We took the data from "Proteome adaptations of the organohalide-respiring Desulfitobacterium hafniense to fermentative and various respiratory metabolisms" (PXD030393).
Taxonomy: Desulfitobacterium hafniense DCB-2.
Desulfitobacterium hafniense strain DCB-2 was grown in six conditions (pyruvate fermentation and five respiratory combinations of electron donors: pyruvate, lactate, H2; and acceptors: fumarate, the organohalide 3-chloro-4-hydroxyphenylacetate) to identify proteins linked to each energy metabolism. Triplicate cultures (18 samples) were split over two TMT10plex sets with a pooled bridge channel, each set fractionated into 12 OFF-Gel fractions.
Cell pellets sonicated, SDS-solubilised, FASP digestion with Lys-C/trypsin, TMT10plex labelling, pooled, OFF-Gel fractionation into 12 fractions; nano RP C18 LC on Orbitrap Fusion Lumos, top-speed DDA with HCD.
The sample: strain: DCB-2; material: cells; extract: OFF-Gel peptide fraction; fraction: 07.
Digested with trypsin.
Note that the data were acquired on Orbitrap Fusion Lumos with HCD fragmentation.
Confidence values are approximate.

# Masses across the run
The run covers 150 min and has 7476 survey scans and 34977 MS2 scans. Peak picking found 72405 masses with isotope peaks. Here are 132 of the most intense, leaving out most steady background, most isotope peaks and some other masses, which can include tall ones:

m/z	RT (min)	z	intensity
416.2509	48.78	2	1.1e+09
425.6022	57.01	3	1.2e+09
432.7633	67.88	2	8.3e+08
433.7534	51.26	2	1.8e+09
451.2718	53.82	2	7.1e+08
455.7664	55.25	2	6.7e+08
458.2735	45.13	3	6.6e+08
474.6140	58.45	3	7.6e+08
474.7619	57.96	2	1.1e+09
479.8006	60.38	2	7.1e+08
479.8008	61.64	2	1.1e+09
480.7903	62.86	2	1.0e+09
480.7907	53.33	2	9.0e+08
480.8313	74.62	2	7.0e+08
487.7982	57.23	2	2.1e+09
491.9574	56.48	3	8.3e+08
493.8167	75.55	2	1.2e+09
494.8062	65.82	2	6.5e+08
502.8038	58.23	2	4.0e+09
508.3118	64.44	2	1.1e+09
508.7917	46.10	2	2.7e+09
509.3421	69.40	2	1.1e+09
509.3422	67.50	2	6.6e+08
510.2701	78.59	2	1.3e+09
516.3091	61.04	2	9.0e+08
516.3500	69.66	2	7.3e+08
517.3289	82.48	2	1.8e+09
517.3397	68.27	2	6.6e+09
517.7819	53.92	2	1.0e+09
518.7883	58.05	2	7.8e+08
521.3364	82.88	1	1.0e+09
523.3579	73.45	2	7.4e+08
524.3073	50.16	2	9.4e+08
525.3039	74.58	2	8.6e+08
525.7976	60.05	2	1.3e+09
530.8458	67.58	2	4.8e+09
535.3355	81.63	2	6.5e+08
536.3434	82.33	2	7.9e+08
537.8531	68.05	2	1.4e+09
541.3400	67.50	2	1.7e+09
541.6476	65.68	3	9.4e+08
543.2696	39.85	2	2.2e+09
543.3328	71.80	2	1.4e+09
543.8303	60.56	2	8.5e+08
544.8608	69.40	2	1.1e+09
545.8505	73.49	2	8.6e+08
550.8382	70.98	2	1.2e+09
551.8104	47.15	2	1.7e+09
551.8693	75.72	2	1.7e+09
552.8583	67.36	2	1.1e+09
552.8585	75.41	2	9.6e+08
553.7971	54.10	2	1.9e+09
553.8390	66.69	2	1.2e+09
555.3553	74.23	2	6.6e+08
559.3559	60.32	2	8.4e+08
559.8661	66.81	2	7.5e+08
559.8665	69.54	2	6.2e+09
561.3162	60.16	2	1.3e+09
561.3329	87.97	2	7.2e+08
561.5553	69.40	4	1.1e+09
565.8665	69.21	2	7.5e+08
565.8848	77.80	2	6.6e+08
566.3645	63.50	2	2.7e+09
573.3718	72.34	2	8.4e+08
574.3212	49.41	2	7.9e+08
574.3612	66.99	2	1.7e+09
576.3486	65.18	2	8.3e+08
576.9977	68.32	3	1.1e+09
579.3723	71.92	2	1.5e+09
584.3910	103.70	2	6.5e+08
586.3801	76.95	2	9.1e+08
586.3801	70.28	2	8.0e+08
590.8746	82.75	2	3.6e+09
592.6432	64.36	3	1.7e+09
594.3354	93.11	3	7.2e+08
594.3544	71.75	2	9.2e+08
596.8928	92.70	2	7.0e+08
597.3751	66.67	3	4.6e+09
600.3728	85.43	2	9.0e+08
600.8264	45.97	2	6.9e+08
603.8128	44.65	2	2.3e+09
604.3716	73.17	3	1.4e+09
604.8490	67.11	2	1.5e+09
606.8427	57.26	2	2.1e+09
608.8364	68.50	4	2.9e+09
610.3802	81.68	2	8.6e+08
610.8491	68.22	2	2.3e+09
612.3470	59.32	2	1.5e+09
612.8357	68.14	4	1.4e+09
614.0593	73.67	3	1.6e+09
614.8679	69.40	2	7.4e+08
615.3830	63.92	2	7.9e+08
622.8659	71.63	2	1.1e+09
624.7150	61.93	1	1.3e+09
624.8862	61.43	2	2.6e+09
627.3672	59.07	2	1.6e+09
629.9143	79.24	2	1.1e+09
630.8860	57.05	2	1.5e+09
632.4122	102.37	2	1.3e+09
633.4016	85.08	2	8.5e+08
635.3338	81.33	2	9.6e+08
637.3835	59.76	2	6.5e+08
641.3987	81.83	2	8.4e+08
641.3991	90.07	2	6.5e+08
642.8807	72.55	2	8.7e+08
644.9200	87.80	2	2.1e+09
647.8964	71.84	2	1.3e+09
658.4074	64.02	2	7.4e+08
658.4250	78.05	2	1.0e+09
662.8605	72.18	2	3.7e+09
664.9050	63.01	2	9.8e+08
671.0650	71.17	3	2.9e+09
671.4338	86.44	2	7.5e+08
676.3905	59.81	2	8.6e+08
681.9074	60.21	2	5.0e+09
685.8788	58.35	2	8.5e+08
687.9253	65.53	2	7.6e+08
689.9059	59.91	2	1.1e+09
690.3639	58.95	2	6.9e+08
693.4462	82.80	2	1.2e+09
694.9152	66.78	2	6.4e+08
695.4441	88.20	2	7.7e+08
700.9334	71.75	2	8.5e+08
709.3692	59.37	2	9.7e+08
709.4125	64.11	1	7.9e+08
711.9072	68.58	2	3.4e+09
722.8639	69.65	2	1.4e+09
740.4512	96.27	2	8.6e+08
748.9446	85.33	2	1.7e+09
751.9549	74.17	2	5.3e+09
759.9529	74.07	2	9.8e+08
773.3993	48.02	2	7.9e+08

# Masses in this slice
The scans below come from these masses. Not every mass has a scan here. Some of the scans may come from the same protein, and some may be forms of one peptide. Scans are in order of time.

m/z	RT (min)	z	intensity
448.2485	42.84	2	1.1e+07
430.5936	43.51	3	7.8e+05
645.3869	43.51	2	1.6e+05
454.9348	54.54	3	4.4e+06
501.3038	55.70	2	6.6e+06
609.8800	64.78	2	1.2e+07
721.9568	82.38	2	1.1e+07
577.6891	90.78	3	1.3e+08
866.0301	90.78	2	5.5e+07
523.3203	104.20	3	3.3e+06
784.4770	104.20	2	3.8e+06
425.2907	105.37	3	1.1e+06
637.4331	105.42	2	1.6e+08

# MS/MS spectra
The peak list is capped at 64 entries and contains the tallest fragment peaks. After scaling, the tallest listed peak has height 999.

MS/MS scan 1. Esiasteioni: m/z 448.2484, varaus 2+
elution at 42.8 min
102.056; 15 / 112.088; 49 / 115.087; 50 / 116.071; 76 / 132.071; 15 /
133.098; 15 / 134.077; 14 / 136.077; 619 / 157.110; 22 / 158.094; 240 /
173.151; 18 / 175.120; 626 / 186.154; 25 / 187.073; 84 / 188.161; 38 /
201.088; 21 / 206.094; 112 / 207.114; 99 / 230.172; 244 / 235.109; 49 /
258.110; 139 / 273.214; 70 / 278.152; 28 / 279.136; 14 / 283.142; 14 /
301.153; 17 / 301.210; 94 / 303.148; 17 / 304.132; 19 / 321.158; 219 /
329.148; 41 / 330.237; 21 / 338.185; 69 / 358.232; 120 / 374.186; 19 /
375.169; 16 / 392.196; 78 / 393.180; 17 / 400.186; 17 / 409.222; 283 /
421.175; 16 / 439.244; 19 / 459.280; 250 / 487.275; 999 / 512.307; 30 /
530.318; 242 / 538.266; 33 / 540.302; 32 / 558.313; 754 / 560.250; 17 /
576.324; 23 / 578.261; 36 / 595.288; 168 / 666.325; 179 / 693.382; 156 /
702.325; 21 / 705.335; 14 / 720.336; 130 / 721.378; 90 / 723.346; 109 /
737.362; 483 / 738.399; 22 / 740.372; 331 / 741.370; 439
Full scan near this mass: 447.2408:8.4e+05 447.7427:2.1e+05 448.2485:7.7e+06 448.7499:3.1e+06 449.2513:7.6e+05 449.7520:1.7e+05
What each peak is: -
Best hit: no reliable match

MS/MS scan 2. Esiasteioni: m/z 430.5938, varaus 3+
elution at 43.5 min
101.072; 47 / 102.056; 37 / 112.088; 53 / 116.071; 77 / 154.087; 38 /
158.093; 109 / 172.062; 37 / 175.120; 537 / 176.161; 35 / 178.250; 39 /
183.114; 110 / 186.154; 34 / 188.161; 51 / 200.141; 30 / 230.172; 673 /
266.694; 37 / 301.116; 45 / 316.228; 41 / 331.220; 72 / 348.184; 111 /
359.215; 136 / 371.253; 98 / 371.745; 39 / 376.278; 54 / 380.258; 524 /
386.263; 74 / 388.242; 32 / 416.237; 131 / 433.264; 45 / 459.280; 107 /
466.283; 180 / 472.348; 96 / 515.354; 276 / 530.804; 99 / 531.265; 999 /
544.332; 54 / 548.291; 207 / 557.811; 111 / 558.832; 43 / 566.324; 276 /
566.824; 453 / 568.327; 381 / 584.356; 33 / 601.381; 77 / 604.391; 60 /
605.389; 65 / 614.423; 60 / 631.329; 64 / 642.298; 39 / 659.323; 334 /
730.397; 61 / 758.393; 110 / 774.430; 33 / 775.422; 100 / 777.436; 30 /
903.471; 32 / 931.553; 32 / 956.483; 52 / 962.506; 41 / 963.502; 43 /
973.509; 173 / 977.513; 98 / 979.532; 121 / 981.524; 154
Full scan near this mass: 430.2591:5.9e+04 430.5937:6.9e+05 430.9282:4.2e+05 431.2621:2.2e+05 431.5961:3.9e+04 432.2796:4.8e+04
What each peak is: y1+ (175.120), y2++ (266.694), y3++ (316.228), y4++ (380.258), y6+ (931.553), y6++ (466.283), b1+ (359.215), b2+ (416.237), b3+ (531.265), b4+ (659.323), b5+ (758.393), y1-NH3+ (158.093), y2-NH3+ (515.354), y3-NH3+ (614.423), y4-NH3++ (371.745), b4-NH3+ (642.298), a1+ (331.220), a2+ (388.242), a4+ (631.329), a5+ (730.397), internal-GDQ (301.116), imm(Q) (101.072), imm(E) (102.056), imm(R-NH3) (112.088), whole tag (230.172)
Best hit: [+229.1629]-EGDQVK[+229.1629]R
Reliability: almost certain, 99%
Protein: ATP synthase subunit alpha (atpA, B8FZ36)

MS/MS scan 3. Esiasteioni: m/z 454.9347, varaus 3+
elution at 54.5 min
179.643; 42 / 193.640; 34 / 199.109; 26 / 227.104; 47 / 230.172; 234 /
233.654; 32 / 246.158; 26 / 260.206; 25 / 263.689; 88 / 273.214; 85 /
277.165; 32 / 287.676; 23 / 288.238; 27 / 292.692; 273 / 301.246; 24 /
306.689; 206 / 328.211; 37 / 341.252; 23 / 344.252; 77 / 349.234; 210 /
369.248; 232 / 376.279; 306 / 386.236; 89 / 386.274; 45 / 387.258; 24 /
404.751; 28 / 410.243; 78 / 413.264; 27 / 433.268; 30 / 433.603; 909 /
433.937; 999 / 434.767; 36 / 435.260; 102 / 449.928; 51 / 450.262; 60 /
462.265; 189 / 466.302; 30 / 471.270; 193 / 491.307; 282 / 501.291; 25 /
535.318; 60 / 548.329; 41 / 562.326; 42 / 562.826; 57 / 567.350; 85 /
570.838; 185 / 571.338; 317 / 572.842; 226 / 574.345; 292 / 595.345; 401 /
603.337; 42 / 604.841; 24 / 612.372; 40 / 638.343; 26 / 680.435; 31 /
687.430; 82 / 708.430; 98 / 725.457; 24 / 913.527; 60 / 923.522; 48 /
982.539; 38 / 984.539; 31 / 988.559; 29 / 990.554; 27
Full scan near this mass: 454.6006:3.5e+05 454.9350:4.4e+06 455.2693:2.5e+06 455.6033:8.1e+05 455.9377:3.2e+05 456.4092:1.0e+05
What each peak is: y1+ (376.279), y2+ (491.307), y2++ (246.158), y3+ (638.343), b1+ (386.274), b1++ (193.640), b3+ (612.372), b3++ (306.689), b4+ (725.457), y3-CH4SO+ (574.345), y4-CH4SO+ (687.430), y6-CH4SO+ (913.527), b2-NH3+ (466.302), b2-NH3++ (233.654), b3-NH3+ (595.345), b4-NH3+ (708.430), b6-CH4SO+ (923.522), p-CH4SO+++ (433.603), whole tag (230.172), p-CH4SO+++ 13C (433.937)
Best hit: [+229.1629]-RPELM[+15.9949]DK[+229.1629]
Reliability: almost certain, 99%
Protein: Phosphonate ABC transporter, periplasmic phosphonate-binding protein (Dhaf_1232, B8G174)

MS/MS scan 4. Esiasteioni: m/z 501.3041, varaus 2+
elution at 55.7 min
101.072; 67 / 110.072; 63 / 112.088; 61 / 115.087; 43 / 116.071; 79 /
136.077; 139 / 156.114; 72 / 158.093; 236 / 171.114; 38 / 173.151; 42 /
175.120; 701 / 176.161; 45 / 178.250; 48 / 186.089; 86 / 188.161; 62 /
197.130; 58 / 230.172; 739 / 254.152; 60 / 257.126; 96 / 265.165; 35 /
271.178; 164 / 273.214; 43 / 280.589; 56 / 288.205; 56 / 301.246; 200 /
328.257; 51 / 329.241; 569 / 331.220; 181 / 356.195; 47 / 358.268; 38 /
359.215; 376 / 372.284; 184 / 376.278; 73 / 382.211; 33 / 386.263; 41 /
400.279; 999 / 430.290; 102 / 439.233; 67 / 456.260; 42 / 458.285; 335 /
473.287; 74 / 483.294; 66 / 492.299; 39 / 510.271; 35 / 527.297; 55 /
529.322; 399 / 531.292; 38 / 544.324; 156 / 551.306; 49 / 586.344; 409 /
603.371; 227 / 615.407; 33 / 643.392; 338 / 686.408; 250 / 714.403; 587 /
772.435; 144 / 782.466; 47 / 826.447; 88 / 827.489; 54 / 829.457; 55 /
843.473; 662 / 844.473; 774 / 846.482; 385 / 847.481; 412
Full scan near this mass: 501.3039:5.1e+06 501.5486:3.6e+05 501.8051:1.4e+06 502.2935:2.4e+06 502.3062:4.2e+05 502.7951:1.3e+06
What each peak is: y1+ (175.120), y2+ (288.205), y4+ (473.287), y5+ (544.324), y6+ (643.392), b1+ (359.215), b2+ (458.285), b3+ (529.322), b4+ (586.344), b5+ (714.403), b6+ (827.489), y1-NH3+ (158.093), y2-NH3+ (271.178), y4-NH3+ (456.260), y5-NH3+ (527.297), a1+ (331.220), a2+ (430.290), a5+ (686.408), p-H2O++ (492.299), internal-AGQ (257.126), internal-VAGQ (356.195), imm(Q) (101.072), imm(R-NH3) (112.088), whole tag (230.172)
Best hit: [+229.1629]-Q[+0.9840]VAGQLR
Reliability: almost certain, 99%
Protein: ATP synthase subunit alpha (atpA, B8FZ36)

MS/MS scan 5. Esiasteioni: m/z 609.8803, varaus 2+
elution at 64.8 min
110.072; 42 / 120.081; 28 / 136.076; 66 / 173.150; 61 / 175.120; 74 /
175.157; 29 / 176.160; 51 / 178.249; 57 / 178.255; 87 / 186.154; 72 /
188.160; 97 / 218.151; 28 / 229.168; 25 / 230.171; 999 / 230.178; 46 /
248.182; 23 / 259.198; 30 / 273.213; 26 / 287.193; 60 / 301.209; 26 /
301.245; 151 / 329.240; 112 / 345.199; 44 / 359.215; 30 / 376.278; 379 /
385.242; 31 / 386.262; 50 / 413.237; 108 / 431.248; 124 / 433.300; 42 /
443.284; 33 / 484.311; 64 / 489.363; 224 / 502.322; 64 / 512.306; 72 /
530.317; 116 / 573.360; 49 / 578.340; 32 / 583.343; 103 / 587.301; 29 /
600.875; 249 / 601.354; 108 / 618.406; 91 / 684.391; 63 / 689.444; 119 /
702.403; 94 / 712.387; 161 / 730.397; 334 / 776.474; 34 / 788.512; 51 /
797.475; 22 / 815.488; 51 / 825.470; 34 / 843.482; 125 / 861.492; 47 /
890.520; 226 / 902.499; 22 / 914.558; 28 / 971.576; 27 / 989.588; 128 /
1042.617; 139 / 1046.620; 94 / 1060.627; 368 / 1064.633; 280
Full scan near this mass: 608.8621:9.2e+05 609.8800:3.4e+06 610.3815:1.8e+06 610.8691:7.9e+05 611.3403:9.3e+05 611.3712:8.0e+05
What each peak is: y1+ (376.278), y2+ (489.363), y3+ (618.406), y4+ (689.444), y5+ (776.474), y7+ (890.520), b1+ (329.240), b2+ (386.262), b3+ (443.284), b4+ (530.317), b5+ (601.354), b6+ (730.397), b7+ (843.482), y6-H2O+ (815.488), b4-H2O+ (512.306), b5-H2O+ (583.343), b6-H2O+ (712.387), b7-H2O+ (825.470), a1+ (301.245), a4+ (502.322), a5+ (573.360), a6+ (702.403), p-H2O++ (600.875), whole tag (230.171)
Best hit: [+229.1629]-VGGSAQ[+0.9840]IK[+229.1629]
Reliability: almost certain, 99%
Protein: ATP synthase subunit alpha (atpA, B8FZ36)

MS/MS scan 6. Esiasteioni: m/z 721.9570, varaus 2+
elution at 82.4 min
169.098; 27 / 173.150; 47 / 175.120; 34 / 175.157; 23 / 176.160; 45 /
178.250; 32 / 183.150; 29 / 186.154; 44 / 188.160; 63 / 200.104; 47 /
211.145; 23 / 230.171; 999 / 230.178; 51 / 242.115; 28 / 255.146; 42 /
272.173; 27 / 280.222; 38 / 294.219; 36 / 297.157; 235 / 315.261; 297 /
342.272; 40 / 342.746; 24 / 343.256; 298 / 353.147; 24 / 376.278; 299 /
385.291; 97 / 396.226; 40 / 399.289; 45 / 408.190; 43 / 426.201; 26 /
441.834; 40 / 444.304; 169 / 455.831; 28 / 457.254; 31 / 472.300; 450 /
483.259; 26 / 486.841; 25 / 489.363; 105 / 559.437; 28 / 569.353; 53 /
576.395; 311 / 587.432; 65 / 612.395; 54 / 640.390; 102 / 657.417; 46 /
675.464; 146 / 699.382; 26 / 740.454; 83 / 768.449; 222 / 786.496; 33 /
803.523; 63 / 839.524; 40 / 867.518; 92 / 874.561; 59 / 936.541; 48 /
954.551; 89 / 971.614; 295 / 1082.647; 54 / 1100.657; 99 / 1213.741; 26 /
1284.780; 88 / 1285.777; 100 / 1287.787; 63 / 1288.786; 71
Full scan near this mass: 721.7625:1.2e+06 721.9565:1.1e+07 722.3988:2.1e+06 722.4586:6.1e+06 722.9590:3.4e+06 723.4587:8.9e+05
What each peak is: y1+ (376.278), y2+ (489.363), y3+ (576.395), y4+ (675.464), y5+ (803.523), y6+ (874.561), y7+ (971.614), y8+ (1100.657), b1+ (343.256), b2+ (472.300), b3+ (569.353), b4+ (640.390), b5+ (768.449), b6+ (867.518), b7+ (954.551), y5-NH3+ (786.496), y8-H2O+ (1082.647), b7-H2O+ (936.541), a1+ (315.261), a2+ (444.304), a4+ (612.395), a5+ (740.454), a6+ (839.524), internal-PA (169.098), internal-AQ (200.104), internal-PAQ (297.157), internal-PAQV (396.226), internal-EPAQ (426.201), internal-PAQVS (483.259), whole tag (230.171)
Best hit: [+229.1629]-IEPAQVSIK[+229.1629]
Reliability: almost certain, 99%
Protein: Metal dependent phosphohydrolase (Dhaf_4392, B8FVJ5)

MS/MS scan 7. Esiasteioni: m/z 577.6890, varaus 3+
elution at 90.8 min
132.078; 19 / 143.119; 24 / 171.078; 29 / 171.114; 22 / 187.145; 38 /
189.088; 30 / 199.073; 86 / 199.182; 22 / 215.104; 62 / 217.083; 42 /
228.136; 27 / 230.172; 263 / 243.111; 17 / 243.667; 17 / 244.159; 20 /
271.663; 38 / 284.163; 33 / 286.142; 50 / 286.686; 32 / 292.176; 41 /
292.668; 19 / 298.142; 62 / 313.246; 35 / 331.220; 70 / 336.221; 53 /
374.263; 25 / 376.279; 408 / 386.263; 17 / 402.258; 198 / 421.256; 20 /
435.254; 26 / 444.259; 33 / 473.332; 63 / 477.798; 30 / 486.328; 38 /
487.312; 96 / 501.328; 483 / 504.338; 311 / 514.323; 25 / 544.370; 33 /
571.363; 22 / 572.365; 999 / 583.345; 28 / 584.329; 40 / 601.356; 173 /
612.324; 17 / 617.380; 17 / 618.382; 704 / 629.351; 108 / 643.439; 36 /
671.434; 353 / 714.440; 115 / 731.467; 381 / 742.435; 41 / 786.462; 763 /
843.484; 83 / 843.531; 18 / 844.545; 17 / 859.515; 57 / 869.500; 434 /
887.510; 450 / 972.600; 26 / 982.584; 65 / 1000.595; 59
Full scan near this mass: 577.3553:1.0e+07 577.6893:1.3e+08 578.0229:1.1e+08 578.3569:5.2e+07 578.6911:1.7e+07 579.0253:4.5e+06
What each peak is: y1+ (376.279), y2+ (504.338), y3+ (618.382), y4+ (731.467), y5+ (844.545), b1+ (331.220), b2+ (402.258), b3+ (501.328), b4+ (572.365), b5+ (671.434), b6+ (786.462), b7+ (887.510), b8+ (1000.595), y2-H2O+ (486.328), y2-NH3+ (487.312), y2-NH3++ (244.159), y3-NH3+ (601.356), y4-NH3+ (714.440), b7-H2O+ (869.500), b8-H2O+ (982.584), a2+ (374.263), a3+ (473.332), a4+ (544.370), a5+ (643.439), a7+ (859.515), a8+ (972.600), internal-AV-CO (143.119), internal-AV (171.114), internal-DT-CO (189.088), internal-DT-H2O (199.073), internal-VD (215.104), internal-DT (217.083), internal-IN (228.136), internal-NQ (243.111), internal-AVD (286.142), whole tag (230.172)
Best hit: [+229.1629]-TAVAVDTIINQK[+229.1629]
Reliability: almost certain, 99%
Protein: ATP synthase subunit alpha (atpA, B8FZ36)

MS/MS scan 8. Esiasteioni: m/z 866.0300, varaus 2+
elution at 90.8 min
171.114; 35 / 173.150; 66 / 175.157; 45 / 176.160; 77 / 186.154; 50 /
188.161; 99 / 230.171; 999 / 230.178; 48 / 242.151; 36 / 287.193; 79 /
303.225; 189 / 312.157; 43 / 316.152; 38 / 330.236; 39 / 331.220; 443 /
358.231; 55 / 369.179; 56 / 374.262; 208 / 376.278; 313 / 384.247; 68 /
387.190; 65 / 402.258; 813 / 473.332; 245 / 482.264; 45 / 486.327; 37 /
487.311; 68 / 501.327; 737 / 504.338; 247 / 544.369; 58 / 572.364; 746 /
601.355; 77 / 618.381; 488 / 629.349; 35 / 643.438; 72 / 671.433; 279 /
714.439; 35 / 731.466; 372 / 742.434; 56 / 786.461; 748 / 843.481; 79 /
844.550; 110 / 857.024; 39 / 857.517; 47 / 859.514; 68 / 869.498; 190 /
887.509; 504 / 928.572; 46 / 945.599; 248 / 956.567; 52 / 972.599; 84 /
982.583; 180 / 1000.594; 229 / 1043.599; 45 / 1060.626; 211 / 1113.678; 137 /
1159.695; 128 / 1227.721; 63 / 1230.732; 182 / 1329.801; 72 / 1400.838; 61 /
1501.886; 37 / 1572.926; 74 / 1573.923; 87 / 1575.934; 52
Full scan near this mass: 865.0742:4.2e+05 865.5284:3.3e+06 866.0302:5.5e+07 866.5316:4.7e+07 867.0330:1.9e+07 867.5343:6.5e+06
The same neutral mass as scan 7, at another charge and at about the same time. Shared peaks include that scan's b6+, b7+, b8+, y1+, y2+, y3+, y4+ and y5+.
What each peak is: y1+ (376.278), y2+ (504.338), y3+ (618.381), y4+ (731.466), y5+ (844.550), y6+ (945.599), y7+ (1060.626), y8+ (1159.695), y9+ (1230.732), y10+ (1329.801), y11+ (1400.838), b1+ (331.220), b2+ (402.258), b3+ (501.327), b4+ (572.364), b5+ (671.433), b6+ (786.461), b7+ (887.509), b8+ (1000.594), b9+ (1113.678), b10+ (1227.721), y2-H2O+ (486.327), y2-NH3+ (487.311), y3-NH3+ (601.355), y4-NH3+ (714.439), y6-NH3+ (928.572), y7-NH3+ (1043.599), b2-H2O+ (384.247), b7-H2O+ (869.498), b8-H2O+ (982.583), a1+ (303.225), a2+ (374.262), a3+ (473.332), a4+ (544.369), a5+ (643.438), a7+ (859.514), a8+ (972.599), p-H2O++ (857.024), p-NH3++ (857.517), internal-AV (171.114), internal-AVA (242.151), internal-VDT (316.152), internal-AVDT (387.190), whole tag (230.171)
Best hit: [+229.1629]-TAVAVDTIINQK[+229.1629]
Reliability: almost certain, 99%
Protein: ATP synthase subunit alpha (atpA, B8FZ36)

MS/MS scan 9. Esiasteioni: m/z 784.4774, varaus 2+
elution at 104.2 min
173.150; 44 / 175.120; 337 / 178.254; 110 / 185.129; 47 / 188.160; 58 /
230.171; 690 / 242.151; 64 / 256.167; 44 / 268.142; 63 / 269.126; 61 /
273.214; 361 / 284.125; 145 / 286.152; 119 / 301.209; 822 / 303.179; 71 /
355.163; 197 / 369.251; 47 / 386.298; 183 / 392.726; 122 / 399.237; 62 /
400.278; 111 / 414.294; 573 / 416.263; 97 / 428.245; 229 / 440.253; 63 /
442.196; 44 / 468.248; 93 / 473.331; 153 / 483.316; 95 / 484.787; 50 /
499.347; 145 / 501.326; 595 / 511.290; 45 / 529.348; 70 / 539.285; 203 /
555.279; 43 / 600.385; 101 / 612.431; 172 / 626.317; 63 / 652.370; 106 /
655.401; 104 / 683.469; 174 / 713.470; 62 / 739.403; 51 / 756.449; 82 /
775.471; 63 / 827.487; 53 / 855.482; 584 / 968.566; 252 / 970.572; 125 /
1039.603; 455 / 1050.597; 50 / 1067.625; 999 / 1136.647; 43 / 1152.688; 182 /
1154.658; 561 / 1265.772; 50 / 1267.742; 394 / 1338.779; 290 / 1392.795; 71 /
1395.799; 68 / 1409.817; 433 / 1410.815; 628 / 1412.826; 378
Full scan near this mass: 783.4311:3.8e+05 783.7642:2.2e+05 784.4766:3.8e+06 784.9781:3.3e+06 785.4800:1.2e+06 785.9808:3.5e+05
What each peak is: y1+ (175.120), y2+ (303.179), y3+ (416.263), y4+ (529.348), y5+ (600.385), y6+ (713.470), y9+ (970.572), y10+ (1067.625), y11+ (1154.658), y12+ (1267.742), b1+ (301.209), b2+ (414.294), b3+ (501.326), b5+ (655.401), b7+ (855.482), b8+ (968.566), b9+ (1039.603), b10+ (1152.688), b11+ (1265.772), y2-NH3+ (286.152), y3-NH3+ (399.237), y10-NH3+ (1050.597), y11-H2O+ (1136.647), b3-H2O+ (483.316), a1+ (273.214), a2+ (386.298), a3+ (473.331), a7+ (827.487), p-H2O++ (775.471), internal-AL (185.129), internal-IQ (242.151), internal-ALA (256.167), internal-PGE (284.125), internal-PGEA (355.163), internal-ALAI (369.251), internal-PGEAL (468.248), internal-PGEALA (539.285), whole tag (230.171)
Best hit: [+229.1629]-ALSPGEALAIIQR
Reliability: almost certain, 99%
Protein: Metal dependent phosphohydrolase (Dhaf_4392, B8FVJ5)

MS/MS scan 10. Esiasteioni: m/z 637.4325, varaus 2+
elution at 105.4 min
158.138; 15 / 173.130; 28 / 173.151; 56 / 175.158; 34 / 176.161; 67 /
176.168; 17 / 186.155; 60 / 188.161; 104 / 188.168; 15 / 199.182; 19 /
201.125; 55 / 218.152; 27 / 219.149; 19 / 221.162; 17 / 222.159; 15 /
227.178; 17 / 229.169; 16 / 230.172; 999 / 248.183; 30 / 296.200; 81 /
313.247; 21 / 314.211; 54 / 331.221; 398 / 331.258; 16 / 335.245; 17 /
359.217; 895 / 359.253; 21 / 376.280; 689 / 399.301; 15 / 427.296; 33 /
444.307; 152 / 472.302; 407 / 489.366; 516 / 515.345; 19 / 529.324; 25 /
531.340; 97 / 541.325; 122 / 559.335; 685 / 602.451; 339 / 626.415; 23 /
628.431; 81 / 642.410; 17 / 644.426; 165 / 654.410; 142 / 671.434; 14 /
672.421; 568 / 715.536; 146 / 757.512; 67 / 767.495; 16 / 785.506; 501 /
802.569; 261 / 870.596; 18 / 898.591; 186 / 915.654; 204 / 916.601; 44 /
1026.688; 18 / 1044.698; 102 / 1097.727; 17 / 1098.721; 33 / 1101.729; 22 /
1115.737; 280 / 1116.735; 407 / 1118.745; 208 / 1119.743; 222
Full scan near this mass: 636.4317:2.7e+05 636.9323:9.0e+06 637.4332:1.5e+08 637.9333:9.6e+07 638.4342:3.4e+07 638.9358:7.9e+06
What each peak is: y1+ (376.280), y2+ (489.366), y3+ (602.451), y4+ (715.536), y5+ (802.569), y6+ (915.654), b1+ (359.217), b2+ (472.302), b3+ (559.335), b4+ (672.421), b5+ (785.506), b6+ (898.591), y1-NH3+ (359.253), b3-H2O+ (541.325), b4-H2O+ (654.410), b5-H2O+ (767.495), a1+ (331.221), a2+ (444.307), a3+ (531.340), a4+ (644.426), a5+ (757.512), a6+ (870.596), p-H2O++ (628.431), internal-LS-CO (173.130), internal-LL-CO (199.182), internal-LS (201.125), internal-LL (227.178), internal-LSL-H2O (296.200), internal-LSL (314.211), internal-LSLL (427.296), whole tag (230.172)
Best hit: [+229.1629]-ELSLLLK[+229.1629]
Reliability: highly likely, 90%
Alternatives: [+229.1629]-EISLLLK[+229.1629] - less likely, 10%
Protein: ATP synthase subunit alpha (atpA, B8FZ36)

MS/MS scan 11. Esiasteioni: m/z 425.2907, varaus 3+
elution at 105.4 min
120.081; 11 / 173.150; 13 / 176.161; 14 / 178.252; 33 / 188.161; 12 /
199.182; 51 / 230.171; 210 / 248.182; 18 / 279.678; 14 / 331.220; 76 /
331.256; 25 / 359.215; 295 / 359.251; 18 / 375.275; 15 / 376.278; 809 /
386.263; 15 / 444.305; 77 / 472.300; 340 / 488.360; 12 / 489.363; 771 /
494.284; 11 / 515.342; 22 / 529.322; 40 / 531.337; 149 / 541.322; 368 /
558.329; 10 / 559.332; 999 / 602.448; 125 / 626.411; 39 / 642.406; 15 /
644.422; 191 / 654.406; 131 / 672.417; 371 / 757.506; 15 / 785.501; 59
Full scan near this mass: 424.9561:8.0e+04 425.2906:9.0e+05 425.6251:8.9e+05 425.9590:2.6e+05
Same neutral mass as scan 10, in a different charge state and at about the same time. Recurring here: scan 10's b1+, b2+, b3+, b4+, b5+, y1+, y2+ and y3+.
What each peak is: y1+ (376.278), y2+ (489.363), y3+ (602.448), b1+ (359.215), b2+ (472.300), b3+ (559.332), b4+ (672.417), b5+ (785.501), y1-NH3+ (359.251), b3-H2O+ (541.322), b4-H2O+ (654.406), a1+ (331.220), a2+ (444.305), a3+ (531.337), a4+ (644.422), a5+ (757.506), whole tag (230.171)
Best hit: [+229.1629]-ELSLLLK[+229.1629]
Reliability: highly likely, 90%
Alternatives: [+229.1629]-EISLLLK[+229.1629] - less likely, 10%
Protein: ATP synthase subunit alpha (atpA, B8FZ36)

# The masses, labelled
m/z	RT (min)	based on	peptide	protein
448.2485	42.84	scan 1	unlabelled	-
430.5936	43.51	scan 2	[+229.1629]-EGDQVK[+229.1629]R	atpA
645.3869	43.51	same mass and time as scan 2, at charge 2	[+229.1629]-EGDQVK[+229.1629]R	atpA
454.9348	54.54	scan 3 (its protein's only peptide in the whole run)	[+229.1629]-RPELM[+15.9949]DK[+229.1629]	Phosphonate ABC transporter, periplasmic phosphonate-binding protein (B8G174) (rests on one peptide)
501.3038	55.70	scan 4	[+229.1629]-Q[+0.9840]VAGQLR	atpA
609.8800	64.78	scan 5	[+229.1629]-VGGSAQ[+0.9840]IK[+229.1629]	atpA
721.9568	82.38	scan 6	[+229.1629]-IEPAQVSIK[+229.1629]	Metal dependent phosphohydrolase (B8FVJ5)
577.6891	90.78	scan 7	[+229.1629]-TAVAVDTIINQK[+229.1629]	atpA
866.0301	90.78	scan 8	[+229.1629]-TAVAVDTIINQK[+229.1629]	atpA
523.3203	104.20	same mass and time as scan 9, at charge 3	[+229.1629]-ALSPGEALAIIQR	Metal dependent phosphohydrolase (B8FVJ5)
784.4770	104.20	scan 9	[+229.1629]-ALSPGEALAIIQR	Metal dependent phosphohydrolase (B8FVJ5)
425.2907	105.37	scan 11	[+229.1629]-ELSLLLK[+229.1629]	atpA
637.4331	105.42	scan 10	[+229.1629]-ELSLLLK[+229.1629]	atpA

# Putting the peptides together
- Scans 2, 4, 5, 7, 8, 10 and 11: 5 peptides of ATP synthase subunit alpha (atpA, B8FZ36). These scans cover residues 84-90, 176-187, 272-278, 366-373 and 377-383 of its 502 residues.
- Scans 6 and 9: 2 peptides of Metal dependent phosphohydrolase (Dhaf_4392, B8FVJ5). These scans cover residues 129-137 and 376-388 of its 407 residues.